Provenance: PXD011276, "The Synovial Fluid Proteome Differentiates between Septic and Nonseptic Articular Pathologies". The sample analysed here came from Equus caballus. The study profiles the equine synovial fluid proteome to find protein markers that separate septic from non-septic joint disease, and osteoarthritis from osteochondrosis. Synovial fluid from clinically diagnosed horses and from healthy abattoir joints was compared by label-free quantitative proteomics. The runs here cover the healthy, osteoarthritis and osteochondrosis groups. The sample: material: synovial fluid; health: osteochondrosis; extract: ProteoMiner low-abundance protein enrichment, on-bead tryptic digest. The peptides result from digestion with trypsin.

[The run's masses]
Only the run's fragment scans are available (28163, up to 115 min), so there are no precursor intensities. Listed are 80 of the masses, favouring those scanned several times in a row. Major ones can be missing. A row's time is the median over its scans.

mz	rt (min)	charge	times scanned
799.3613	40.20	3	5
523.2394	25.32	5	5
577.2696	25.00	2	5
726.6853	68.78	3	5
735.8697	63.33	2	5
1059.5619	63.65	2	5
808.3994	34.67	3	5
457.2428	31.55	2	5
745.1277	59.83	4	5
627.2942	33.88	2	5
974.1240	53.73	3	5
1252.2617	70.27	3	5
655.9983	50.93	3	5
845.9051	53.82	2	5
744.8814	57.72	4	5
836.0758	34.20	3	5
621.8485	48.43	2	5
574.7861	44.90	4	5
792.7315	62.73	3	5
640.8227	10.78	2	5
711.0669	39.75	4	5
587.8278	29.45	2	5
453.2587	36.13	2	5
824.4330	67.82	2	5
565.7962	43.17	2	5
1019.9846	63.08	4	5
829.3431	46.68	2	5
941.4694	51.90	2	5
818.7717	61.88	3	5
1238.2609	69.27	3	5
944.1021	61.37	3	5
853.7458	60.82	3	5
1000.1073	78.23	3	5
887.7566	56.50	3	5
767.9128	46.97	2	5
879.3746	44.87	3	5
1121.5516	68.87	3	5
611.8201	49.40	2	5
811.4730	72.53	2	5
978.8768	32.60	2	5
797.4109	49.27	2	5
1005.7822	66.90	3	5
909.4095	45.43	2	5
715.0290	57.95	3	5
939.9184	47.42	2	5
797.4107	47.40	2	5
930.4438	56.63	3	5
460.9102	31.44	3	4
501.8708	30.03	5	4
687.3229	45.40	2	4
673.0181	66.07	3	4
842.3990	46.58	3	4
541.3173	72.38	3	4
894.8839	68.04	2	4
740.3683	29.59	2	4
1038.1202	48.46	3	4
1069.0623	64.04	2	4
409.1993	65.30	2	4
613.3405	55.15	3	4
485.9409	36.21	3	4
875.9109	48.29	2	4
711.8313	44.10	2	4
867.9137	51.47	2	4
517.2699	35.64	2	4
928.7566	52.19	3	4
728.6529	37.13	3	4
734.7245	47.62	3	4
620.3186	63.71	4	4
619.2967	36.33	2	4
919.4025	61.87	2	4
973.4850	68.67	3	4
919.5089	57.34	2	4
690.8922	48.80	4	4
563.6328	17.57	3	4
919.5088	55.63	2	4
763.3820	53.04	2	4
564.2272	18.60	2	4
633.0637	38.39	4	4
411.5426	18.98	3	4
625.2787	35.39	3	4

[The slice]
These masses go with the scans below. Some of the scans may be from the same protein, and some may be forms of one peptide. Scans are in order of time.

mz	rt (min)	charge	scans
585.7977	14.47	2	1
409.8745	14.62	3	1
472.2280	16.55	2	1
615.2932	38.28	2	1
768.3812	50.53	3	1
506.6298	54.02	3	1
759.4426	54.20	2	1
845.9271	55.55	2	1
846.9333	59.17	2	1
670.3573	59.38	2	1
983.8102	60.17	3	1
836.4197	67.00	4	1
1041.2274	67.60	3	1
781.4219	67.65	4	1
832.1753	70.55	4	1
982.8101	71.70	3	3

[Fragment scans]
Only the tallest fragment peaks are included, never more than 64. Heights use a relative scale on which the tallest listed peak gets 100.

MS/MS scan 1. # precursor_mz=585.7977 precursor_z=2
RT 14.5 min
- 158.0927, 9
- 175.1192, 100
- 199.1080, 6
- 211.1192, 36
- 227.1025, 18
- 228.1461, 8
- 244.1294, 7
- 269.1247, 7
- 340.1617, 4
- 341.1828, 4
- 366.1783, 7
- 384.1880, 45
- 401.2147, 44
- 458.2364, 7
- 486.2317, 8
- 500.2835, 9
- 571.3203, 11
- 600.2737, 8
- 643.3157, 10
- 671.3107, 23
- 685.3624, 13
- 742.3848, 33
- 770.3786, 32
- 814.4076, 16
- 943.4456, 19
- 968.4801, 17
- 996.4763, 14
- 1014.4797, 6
Peak assignments: 158.0927 = y1-NH3+, 175.1192 = y1+, 199.1080 = PE-CO internal, 211.1192 = b2-NH3+, 227.1025 = PE internal, 228.1461 = b2+, 340.1617 = b3-NH3+, 384.1880 = y3-NH3+, 401.2147 = y3+, 458.2364 = a4+, 486.2317 = b4+, 500.2835 = y4+, 571.3203 = y5+, 600.2737 = b5+, 643.3157 = a6+, 671.3107 = b6+, 685.3624 = y6+, 742.3848 = a7+, 770.3786 = b7+, 814.4076 = y7+, 943.4456 = y8+, 968.4801 = a9+, 996.4763 = b9+
Sequence: AREENAVPER (very high, 99%)
From: Inter-alpha-trypsin inhibitor heavy chain H3 (ITIH3, F7AE68)

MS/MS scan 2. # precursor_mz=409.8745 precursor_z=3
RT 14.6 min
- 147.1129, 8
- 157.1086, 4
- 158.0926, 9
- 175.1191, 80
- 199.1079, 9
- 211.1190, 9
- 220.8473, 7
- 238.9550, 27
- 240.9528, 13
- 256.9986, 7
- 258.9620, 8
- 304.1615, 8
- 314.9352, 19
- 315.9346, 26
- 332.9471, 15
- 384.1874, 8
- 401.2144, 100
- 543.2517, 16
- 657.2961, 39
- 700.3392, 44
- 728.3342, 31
Against scan 1, the neutral mass is about 57.02 Da heavier. Shared peaks include scan 1's y1+ and y3+. Shifted by that mass: scan 1's b4+ to 543.2517, b5+ to 657.2961, b6+ to 728.3342.
Peak assignments: 157.1086 = y1-H2O+, 158.0926 = y1-NH3+, 175.1191 = y1+, 304.1615 = y2+, 384.1874 = y3-NH3+, 401.2144 = y3+, 543.2517 = b4+, 657.2961 = b5+, 700.3392 = a6+, 728.3342 = b6+
Sequence: (cam)-AREENAVPER (low, 60%) or ARE(cam)ENAVPER (very low, 5%) or AREE(cam)NAVPER (very low, 5%)
Same sequence; the site is what is uncertain.
From: Inter-alpha-trypsin inhibitor heavy chain H3 (ITIH3, F7AE68), if the peptide is right

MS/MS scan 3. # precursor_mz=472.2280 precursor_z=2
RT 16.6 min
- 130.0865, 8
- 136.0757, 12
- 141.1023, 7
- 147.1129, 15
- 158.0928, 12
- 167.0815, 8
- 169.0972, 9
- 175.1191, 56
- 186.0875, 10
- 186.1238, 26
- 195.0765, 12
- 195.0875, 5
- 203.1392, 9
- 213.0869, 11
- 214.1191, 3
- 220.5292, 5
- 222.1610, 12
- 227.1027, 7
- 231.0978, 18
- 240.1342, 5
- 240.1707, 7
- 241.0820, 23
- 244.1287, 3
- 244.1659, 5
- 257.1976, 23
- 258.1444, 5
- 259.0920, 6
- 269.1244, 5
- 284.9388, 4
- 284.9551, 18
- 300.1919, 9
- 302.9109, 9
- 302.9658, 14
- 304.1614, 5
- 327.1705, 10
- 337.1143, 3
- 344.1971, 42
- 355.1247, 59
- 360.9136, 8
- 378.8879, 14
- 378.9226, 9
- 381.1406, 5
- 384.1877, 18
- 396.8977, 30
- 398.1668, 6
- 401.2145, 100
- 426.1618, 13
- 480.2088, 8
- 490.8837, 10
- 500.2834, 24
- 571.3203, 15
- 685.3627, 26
Against scan 1, the neutral mass is about 227.14 Da lighter. Recurring here: scan 1's y1+, y3+, y4+, y5+ and y6+. Shifted by that mass: scan 1's b4+ to 259.0920 (b2+ here).
Peak assignments: 158.0928 = y1-NH3+, 175.1191 = y1+, 186.0875 = NA internal, 227.1027 = PE internal, 231.0978 = a2+, 241.0820 = b2-H2O+, 259.0920 = b2+, 304.1614 = y2+, 355.1247 = b3-H2O+, 384.1877 = y3-NH3+, 401.2145 = y3+, 426.1618 = b4-H2O+, 500.2834 = y4+, 571.3203 = y5+, 685.3627 = y6+
Sequence: EENAVPER (very high, 99%)
From: Inter-alpha-trypsin inhibitor heavy chain H3 (ITIH3, F7AE68)

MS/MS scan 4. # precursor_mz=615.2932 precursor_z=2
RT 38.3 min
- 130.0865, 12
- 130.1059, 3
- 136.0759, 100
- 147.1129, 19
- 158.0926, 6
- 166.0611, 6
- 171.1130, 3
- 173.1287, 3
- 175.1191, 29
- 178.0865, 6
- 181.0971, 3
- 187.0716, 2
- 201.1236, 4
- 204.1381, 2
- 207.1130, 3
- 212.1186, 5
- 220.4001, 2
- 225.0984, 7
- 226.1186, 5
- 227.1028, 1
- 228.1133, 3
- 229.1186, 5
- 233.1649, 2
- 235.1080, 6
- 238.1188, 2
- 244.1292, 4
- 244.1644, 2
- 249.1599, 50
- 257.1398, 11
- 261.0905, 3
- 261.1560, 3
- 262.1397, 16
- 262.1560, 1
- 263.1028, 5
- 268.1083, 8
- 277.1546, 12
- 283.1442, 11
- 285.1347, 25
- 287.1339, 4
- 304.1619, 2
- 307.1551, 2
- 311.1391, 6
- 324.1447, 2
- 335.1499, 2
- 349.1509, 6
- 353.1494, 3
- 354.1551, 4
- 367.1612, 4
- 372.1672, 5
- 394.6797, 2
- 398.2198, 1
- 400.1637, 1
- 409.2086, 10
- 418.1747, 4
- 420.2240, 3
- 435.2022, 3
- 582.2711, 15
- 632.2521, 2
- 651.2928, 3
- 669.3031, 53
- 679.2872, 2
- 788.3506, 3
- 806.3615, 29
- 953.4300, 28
Peak assignments: 136.0759 = immonium Y, 158.0926 = y1-NH3+, 175.1191 = y1+, 207.1130 = SF-CO internal, 225.0984 = HS internal, 235.1080 = SF internal, 249.1599 = a2+, 257.1398 = FH-CO internal, 261.0905 = ME internal, 277.1546 = b2+, 285.1347 = FH internal, 287.1339 = y2-NH3+, 304.1619 = y2+, 354.1551 = FHS-H2O internal, 372.1672 = FHS internal, 394.6797 = y6-H2O++, 398.2198 = IFH internal, 418.1747 = y3-NH3+, 435.2022 = y3+, 582.2711 = y4+, 651.2928 = y5-H2O+, 669.3031 = y5+, 788.3506 = y6-H2O+, 806.3615 = y6+, 953.4300 = y7+
Sequence: YIFHSFMER (very high, 99%)
From: Inter-alpha-trypsin inhibitor heavy chain 4 (ITIH4, A0A3Q2H3F6)

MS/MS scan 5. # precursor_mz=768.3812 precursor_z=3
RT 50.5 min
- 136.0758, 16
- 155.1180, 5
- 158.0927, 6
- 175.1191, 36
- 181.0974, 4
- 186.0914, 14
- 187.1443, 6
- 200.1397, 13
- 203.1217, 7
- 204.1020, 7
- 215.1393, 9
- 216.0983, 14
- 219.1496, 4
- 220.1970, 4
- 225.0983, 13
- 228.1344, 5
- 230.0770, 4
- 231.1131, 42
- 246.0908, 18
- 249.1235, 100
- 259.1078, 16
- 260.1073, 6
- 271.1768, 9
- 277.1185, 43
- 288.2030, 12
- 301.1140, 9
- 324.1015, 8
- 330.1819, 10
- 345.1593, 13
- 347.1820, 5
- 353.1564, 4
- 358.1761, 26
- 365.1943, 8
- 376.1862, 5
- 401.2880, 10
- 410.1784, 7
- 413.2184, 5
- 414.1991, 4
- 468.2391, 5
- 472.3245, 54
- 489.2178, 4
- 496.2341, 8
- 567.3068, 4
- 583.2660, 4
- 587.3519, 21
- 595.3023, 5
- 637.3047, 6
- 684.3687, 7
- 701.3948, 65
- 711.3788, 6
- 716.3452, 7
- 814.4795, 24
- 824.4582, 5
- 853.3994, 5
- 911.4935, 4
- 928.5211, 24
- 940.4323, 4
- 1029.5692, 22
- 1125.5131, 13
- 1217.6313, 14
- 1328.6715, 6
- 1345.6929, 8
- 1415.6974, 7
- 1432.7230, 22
Peak assignments: 158.0927 = y1-NH3+, 175.1191 = y1+, 200.1397 = NI-CO internal, 216.0983 = SQ internal, 225.0983 = HS internal, 228.1344 = NI internal, 230.0770 = ND internal, 246.0908 = MN internal, 249.1235 = a2+, 259.1078 = b2-H2O+, 271.1768 = y2-NH3+, 277.1185 = b2+, 288.2030 = y2+, 301.1140 = NDA internal, 345.1593 = VMN internal, 353.1564 = HSQ internal, 358.1761 = b3-H2O+, 365.1943 = NIH internal, 376.1862 = b3+, 401.2880 = y3+, 410.1784 = HSQG internal, 414.1991 = INDA internal, 472.3245 = y4+, 489.2178 = b4-H2O+, 496.2341 = MNIH internal, 587.3519 = y5+, 684.3687 = y6-NH3+, 701.3948 = y6+, 716.3452 = b6-H2O+, 814.4795 = y7+, 853.3994 = b7-H2O+, 911.4935 = y8-NH3+, 928.5211 = y8+, 940.4323 = b8-H2O+, 1029.5692 = y9+, 1125.5131 = b10-H2O+, 1217.6313 = y11+, 1328.6715 = y12-NH3+, 1345.6929 = y12+, 1415.6974 = y13-NH3+, 1432.7230 = y13+
Sequence: EFVMNIHSQGMTNINDALLR (very high, 99%)
From: Inter-alpha-trypsin inhibitor heavy chain H3 (ITIH3, F7AE68)

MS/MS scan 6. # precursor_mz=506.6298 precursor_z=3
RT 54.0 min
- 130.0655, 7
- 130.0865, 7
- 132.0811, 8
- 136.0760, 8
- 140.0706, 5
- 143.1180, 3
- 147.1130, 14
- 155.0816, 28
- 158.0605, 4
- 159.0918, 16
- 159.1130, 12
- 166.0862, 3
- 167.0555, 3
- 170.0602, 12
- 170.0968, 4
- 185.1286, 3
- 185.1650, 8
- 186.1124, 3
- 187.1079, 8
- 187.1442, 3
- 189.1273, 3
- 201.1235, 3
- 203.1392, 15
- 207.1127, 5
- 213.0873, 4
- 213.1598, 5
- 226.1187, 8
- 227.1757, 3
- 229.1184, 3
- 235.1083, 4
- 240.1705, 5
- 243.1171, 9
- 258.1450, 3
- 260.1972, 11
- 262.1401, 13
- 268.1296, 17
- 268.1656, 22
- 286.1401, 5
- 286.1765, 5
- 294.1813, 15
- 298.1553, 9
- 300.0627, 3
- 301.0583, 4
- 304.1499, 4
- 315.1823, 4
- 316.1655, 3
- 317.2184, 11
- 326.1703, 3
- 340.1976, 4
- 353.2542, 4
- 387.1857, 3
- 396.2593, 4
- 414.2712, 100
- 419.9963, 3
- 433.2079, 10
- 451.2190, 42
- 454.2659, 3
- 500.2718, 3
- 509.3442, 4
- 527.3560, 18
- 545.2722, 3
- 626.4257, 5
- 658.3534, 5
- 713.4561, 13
Peak assignments: 130.0865 = y1-NH3+, 147.1130 = y1+, 159.0918 = immonium W, 159.1130 = y3++, 260.1972 = y2+, 268.1656 = IPG internal, 298.1553 = b2-NH3+, 315.1823 = b2+, 317.2184 = y3+, 396.2593 = y4-H2O+, 414.2712 = y4+, 527.3560 = y5+, 545.2722 = b4+, 626.4257 = y6+, 658.3534 = b5+, 713.4561 = y7+
Sequence: WKETLFSVIPGLK (very high, 99%)
From: Inter-alpha-trypsin inhibitor heavy chain 4 (ITIH4, A0A3Q2H3F6)

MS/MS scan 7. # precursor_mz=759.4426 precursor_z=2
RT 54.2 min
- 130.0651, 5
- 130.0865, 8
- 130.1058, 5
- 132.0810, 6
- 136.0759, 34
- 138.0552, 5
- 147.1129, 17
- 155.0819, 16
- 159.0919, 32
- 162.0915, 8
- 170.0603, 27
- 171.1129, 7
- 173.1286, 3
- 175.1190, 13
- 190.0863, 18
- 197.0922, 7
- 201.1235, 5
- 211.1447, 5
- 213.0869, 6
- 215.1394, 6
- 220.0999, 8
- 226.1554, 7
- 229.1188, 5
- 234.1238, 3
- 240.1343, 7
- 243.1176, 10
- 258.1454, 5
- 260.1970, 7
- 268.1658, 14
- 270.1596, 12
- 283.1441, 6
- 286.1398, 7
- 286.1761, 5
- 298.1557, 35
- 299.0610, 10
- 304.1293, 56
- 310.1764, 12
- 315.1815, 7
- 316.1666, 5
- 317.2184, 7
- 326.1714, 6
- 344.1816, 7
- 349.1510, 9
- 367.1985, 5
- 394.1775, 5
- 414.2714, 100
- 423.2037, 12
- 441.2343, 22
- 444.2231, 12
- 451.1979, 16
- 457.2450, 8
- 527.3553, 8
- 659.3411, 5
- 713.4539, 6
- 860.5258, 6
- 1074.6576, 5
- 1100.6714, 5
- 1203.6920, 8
Same neutral mass as scan 6, at another charge and at about the same time. The peaks in common include scan 6's b2+, y1+, y2+, y3+, y4+, y5+ and y7+.
Peak assignments: 130.0865 = y1-NH3+, 147.1129 = y1+, 159.0919 = immonium W, 260.1970 = y2+, 268.1658 = IPG internal, 298.1557 = b2-NH3+, 315.1815 = b2+, 317.2184 = y3+, 326.1714 = ETL-H2O internal, 344.1816 = ETL internal, 414.2714 = y4+, 444.2231 = b3+, 527.3553 = y5+, 713.4539 = y7+, 860.5258 = y8+, 1074.6576 = y10+, 1203.6920 = y11+
Sequence: WKETLFSVIPGLK (very high, 99%)
From: Inter-alpha-trypsin inhibitor heavy chain 4 (ITIH4, A0A3Q2H3F6)

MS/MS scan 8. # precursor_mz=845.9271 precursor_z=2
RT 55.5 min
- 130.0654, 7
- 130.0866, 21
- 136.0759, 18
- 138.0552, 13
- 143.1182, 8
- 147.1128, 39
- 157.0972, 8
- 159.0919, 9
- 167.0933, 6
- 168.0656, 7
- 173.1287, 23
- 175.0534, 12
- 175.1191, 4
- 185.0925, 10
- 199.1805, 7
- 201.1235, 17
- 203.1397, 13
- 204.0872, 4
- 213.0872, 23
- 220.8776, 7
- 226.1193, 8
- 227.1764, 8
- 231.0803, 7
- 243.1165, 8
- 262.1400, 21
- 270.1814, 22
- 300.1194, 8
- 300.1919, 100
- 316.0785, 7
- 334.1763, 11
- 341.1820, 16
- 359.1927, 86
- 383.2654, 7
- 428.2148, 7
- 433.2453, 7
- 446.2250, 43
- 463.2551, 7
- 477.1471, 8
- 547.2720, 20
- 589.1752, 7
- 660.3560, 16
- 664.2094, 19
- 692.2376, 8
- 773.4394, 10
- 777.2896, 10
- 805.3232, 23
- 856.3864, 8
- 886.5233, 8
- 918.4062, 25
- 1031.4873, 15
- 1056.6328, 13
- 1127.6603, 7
Peak assignments: 130.0866 = y1-NH3+, 147.1128 = y1+, 157.0972 = SP-CO internal, 185.0925 = SP internal, 199.1805 = LL-CO internal, 213.0872 = PD internal, 227.1764 = LL internal, 231.0803 = b2+, 262.1400 = y2+, 300.1194 = SPD internal, 341.1820 = y3-H2O+, 359.1927 = y3+, 428.2148 = y4-H2O+, 446.2250 = y4+, 477.1471 = b4+, 547.2720 = y5+, 660.3560 = y6+, 692.2376 = b7+, 773.4394 = y7+, 805.3232 = b8+, 886.5233 = y8+, 918.4062 = b9+, 1031.4873 = b10+, 1056.6328 = y10+, 1127.6603 = y11+
Sequence: M(ox)T(-h2o)MDSAGLLLLTSPDK (low, 40%) or M(ox)TMD(-h2o)SAGLLLLTSPDK (very low, 35%) or M(ox)TMDS(-h2o)AGLLLLTSPDK (very low, 5%)
Same sequence; the site is what is uncertain.
From: Inter-alpha-trypsin inhibitor heavy chain 4 (ITIH4, A0A3Q2H3F6)

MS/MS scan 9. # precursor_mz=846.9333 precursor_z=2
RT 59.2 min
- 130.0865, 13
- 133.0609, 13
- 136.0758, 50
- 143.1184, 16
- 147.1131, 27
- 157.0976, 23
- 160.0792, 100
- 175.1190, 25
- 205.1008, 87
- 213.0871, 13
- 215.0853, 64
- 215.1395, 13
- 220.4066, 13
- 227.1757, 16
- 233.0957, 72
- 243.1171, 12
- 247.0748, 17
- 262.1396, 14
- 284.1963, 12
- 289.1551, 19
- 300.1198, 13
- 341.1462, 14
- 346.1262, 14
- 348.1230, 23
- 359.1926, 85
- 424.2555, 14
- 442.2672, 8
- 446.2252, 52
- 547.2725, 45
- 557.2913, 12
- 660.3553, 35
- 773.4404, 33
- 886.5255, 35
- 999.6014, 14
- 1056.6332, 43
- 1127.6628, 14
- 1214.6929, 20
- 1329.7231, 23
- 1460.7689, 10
Peak assignments: 130.0865 = y1-NH3+, 147.1131 = y1+, 205.1008 = a2+, 213.0871 = PD internal, 215.0853 = b2-H2O+, 215.1395 = LT internal, 227.1757 = LL internal, 233.0957 = b2+, 247.0748 = MD internal, 262.1396 = y2+, 284.1963 = GLL internal, 300.1198 = SPD internal, 346.1262 = b3-H2O+, 348.1230 = TMD internal, 359.1926 = y3+, 446.2252 = y4+, 547.2725 = y5+, 660.3553 = y6+, 773.4404 = y7+, 886.5255 = y8+, 999.6014 = y9+, 1056.6332 = y10+, 1127.6628 = y11+, 1214.6929 = y12+, 1329.7231 = y13+, 1460.7689 = y14+
Sequence: MTMDSAGLLLLTSPDK (very high, 99%)
From: Inter-alpha-trypsin inhibitor heavy chain 4 (ITIH4, A0A3Q2H3F6)

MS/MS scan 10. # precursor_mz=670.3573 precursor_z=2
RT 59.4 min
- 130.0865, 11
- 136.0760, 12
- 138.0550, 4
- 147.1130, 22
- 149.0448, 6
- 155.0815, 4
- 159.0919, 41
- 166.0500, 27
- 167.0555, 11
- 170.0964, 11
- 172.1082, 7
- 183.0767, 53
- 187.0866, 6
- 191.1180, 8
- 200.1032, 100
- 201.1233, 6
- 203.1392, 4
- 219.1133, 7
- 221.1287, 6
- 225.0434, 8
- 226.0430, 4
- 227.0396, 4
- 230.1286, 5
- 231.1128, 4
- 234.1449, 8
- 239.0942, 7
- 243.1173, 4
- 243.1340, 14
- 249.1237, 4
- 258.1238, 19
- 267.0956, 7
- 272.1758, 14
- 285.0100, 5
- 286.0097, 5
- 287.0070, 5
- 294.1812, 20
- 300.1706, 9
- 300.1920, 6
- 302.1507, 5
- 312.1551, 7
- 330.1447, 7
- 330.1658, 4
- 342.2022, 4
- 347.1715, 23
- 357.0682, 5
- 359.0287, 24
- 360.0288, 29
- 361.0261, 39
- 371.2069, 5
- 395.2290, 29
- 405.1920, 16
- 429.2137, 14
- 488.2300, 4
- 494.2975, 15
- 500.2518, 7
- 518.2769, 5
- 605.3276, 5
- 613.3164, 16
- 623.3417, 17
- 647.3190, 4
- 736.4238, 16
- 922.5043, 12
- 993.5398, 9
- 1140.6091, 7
Peak assignments: 130.0865 = y1-NH3+, 147.1130 = y1+, 159.0919 = immonium W, 172.1082 = a2+, 183.0767 = b2-NH3+, 191.1180 = FA-CO internal, 200.1032 = b2+, 201.1233 = VT internal, 219.1133 = FA internal, 221.1287 = TF-CO internal, 230.1286 = AW-CO internal, 231.1128 = TF-H2O internal, 243.1340 = IE internal, 249.1237 = TF internal, 258.1238 = AW internal, 272.1758 = WI-CO internal, 294.1812 = y2+, 300.1706 = WI internal, 312.1551 = EVT-H2O internal, 330.1447 = b3-NH3+, 330.1658 = EVT internal, 342.2022 = IEV internal, 347.1715 = b3+, 371.2069 = AWI internal, 395.2290 = y3+, 405.1920 = FAW internal, 429.2137 = WIE internal, 494.2975 = y4+, 500.2518 = AWIE internal, 518.2769 = FAWI internal, 605.3276 = y5-H2O+, 623.3417 = y5+, 736.4238 = y6+, 922.5043 = y7+, 993.5398 = y8+, 1140.6091 = y9+
Sequence: AQFAWIEVTFK (very high, 99%)
From: Inter-alpha-trypsin inhibitor heavy chain 4 (ITIH4, A0A3Q2H3F6)

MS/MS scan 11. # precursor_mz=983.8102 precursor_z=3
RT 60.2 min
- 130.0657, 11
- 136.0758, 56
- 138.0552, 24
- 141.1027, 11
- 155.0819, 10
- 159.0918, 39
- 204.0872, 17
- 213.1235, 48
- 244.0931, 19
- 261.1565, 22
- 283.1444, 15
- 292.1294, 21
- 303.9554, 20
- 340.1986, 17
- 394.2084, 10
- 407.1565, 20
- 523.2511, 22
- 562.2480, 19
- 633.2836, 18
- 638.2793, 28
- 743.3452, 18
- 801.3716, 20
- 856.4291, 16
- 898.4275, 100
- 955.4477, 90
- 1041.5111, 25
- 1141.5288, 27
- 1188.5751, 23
Peak assignments: 136.0758 = immonium Y, 155.0819 = GP internal, 159.0918 = immonium W, 244.0931 = QD internal, 261.1565 = y2+, 292.1294 = YQ internal, 407.1565 = YQD internal, 523.2511 = PPAAAD internal, 562.2480 = y5+, 633.2836 = y6+, 743.3452 = b8+, 801.3716 = y8+, 856.4291 = b9+, 898.4275 = y9+, 955.4477 = y10+, 1041.5111 = b11+, 1141.5288 = y11+, 1188.5751 = b12+
Sequence: FSSHVGGALGQFYQDVLWGPPAAADDNK with an M+2 precursor (high, 90%)
From: Inter-alpha-trypsin inhibitor heavy chain 4 (ITIH4, A0A3Q2H3F6)

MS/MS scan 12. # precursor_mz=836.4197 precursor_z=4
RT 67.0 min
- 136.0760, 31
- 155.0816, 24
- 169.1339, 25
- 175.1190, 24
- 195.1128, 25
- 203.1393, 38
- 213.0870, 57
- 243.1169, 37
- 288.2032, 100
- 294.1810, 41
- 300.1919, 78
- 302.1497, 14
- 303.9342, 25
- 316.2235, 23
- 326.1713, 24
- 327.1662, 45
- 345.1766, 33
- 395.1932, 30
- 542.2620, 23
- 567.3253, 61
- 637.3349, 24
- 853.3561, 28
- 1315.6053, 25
Peak assignments: 155.0816 = b2+, 175.1190 = y1+, 288.2032 = y2+, 294.1810 = PPV internal, 302.1497 = b3+, 326.1713 = LPD internal, 1315.6053 = y11+
Sequence: GPFLPDHM(ox)LLPDISLAPPVPEGVFHDMDLR with an M+1 precursor (low, 40%)
From: Inter-alpha-trypsin inhibitor heavy chain 4 (ITIH4, A0A3Q2H3F6), if the peptide is right

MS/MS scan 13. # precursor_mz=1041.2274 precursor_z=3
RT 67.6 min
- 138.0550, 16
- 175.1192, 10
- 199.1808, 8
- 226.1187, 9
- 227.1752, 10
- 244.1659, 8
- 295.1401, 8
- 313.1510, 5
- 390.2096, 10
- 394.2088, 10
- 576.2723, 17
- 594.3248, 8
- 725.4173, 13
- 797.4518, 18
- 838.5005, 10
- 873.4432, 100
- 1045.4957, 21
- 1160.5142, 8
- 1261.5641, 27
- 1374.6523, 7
Peak assignments: 175.1192 = y1+, 199.1808 = LL-CO internal, 226.1187 = PAG internal, 227.1752 = LL internal, 313.1510 = PAGS internal, 390.2096 = y3+, 576.2723 = y5+, 797.4518 = b7+, 873.4432 = y8+, 1045.4957 = y10+, 1160.5142 = y11+, 1261.5641 = y12+, 1374.6523 = y13+
Sequence: ANKQELLPAGSVSLIILLTDGDPTVGETNR (high, 90%)
From: Inter-alpha-trypsin inhibitor heavy chain 4 (ITIH4, A0A3Q2H3F6)

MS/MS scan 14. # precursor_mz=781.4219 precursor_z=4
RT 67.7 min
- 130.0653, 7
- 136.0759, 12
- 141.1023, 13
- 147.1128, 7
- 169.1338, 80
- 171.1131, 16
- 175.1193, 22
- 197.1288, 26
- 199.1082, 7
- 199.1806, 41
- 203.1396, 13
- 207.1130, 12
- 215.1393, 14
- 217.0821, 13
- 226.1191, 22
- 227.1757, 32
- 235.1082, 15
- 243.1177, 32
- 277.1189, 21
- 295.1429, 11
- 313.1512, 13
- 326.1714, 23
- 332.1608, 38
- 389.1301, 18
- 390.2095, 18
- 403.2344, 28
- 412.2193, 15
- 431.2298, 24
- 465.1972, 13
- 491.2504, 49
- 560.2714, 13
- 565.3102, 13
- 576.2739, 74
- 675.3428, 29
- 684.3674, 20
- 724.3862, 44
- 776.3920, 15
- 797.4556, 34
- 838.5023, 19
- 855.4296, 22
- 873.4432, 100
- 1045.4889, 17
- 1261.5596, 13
Peak assignments: 175.1193 = y1+, 226.1191 = PAG internal, 313.1512 = PAGS internal, 389.1301 = TDGD internal, 390.2095 = y3+, 412.2193 = PAGSV internal, 576.2739 = y5+, 675.3428 = y6+, 684.3674 = b6+, 776.3920 = y7+, 797.4556 = b7+, 855.4296 = y8-H2O+, 873.4432 = y8+, 1045.4889 = y10+, 1261.5596 = y12+
Sequence: ANKQELLPAGSVSLIILLTDGDPTVGETNR with an M+1 precursor (high, 90%)
From: Inter-alpha-trypsin inhibitor heavy chain 4 (ITIH4, A0A3Q2H3F6)

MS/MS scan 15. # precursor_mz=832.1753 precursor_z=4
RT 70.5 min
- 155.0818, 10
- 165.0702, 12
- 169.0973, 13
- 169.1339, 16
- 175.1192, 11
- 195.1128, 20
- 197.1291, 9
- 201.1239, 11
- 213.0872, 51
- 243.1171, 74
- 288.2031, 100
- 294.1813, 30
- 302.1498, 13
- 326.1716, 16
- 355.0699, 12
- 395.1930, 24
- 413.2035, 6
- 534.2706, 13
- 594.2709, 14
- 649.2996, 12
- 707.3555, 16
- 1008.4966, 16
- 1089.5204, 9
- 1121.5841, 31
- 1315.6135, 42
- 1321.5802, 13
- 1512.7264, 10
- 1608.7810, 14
Peak assignments: 155.0818 = b2+, 169.0973 = AP internal, 169.1339 = PV-CO internal, 175.1192 = y1+, 195.1128 = PP internal, 197.1291 = PV internal, 201.1239 = IS internal, 213.0872 = PD internal, 288.2031 = y2+, 294.1813 = PPV internal, 302.1498 = b3+, 326.1716 = LPD internal, 413.2035 = PDIS internal, 534.2706 = y4+, 594.2709 = PDHML internal, 649.2996 = y5+, 707.3555 = PFLPDH internal, 1008.4966 = b9+, 1089.5204 = y9+, 1121.5841 = b10+, 1315.6135 = y11+, 1608.7810 = y14+
Sequence: GPFLPDHMLLPDISLAPPVPEGVFHDMDLR (high, 90%)
From: Inter-alpha-trypsin inhibitor heavy chain 4 (ITIH4, A0A3Q2H3F6)

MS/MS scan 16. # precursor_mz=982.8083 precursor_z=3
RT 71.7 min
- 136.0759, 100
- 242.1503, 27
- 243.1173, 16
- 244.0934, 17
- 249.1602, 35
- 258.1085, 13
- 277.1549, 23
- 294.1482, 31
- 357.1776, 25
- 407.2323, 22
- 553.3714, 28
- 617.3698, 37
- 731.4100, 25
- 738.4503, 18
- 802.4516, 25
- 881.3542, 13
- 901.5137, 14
Peak assignments: 136.0759 = immonium Y, 242.1503 = LQ internal, 244.0934 = QD internal, 249.1602 = a2+, 258.1085 = QE internal, 277.1549 = b2+, 294.1482 = y2+, 357.1776 = LQD internal, 407.2323 = y3+, 553.3714 = y5-CH4SO+, 617.3698 = y5+, 731.4100 = y6+, 738.4503 = y7-CH4SO+, 802.4516 = y7+, 881.3542 = b8+, 901.5137 = y8+
Sequence: IYEDSDSALQLQDFYQEVANPLLM(ox)K (high, 90%)
From: Inter-alpha-trypsin inhibitor heavy chain 4 (ITIH4, A0A3Q2H3F6)

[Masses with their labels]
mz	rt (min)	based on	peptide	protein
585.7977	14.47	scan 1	AREENAVPER	ITIH3
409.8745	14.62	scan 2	(cam)-AREENAVPER (uncertain)	ITIH3, if the peptide is right
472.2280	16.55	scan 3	EENAVPER	ITIH3
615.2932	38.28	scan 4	YIFHSFMER	ITIH4
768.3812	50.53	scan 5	EFVMNIHSQGMTNINDALLR	ITIH3
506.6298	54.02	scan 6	WKETLFSVIPGLK	ITIH4
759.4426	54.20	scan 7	WKETLFSVIPGLK	ITIH4
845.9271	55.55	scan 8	M(ox)T(-h2o)MDSAGLLLLTSPDK (site uncertain)	ITIH4
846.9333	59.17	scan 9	MTMDSAGLLLLTSPDK	ITIH4
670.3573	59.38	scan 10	AQFAWIEVTFK	ITIH4
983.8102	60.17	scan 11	FSSHVGGALGQFYQDVLWGPPAAADDNK with an M+2 precursor	ITIH4
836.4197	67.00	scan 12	GPFLPDHM(ox)LLPDISLAPPVPEGVFHDMDLR with an M+1 precursor (only a guess)	ITIH4, if the peptide is right
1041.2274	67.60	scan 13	ANKQELLPAGSVSLIILLTDGDPTVGETNR	ITIH4
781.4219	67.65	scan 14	ANKQELLPAGSVSLIILLTDGDPTVGETNR with an M+1 precursor	ITIH4
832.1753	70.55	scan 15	GPFLPDHMLLPDISLAPPVPEGVFHDMDLR	ITIH4
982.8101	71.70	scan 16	IYEDSDSALQLQDFYQEVANPLLM(ox)K	ITIH4

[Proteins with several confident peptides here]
- Scans 1, 3 and 5: 3 peptides of Inter-alpha-trypsin inhibitor heavy chain H3 (ITIH3, F7AE68). These scans cover residues 342-361 and 369-378 of its 884 residues. Scan 2 may belong here too.
- Scans 4, 6, 7, 8, 9, 10, 11, 13, 14, 15 and 16: 8 peptides of Inter-alpha-trypsin inhibitor heavy chain 4 (ITIH4, A0A3Q2H3F6). These scans cover residues 442-471, 516-540, 614-622, 739-768, 832-842, 868-896 and 921-948 of its 984 residues. Scan 12 may belong here too.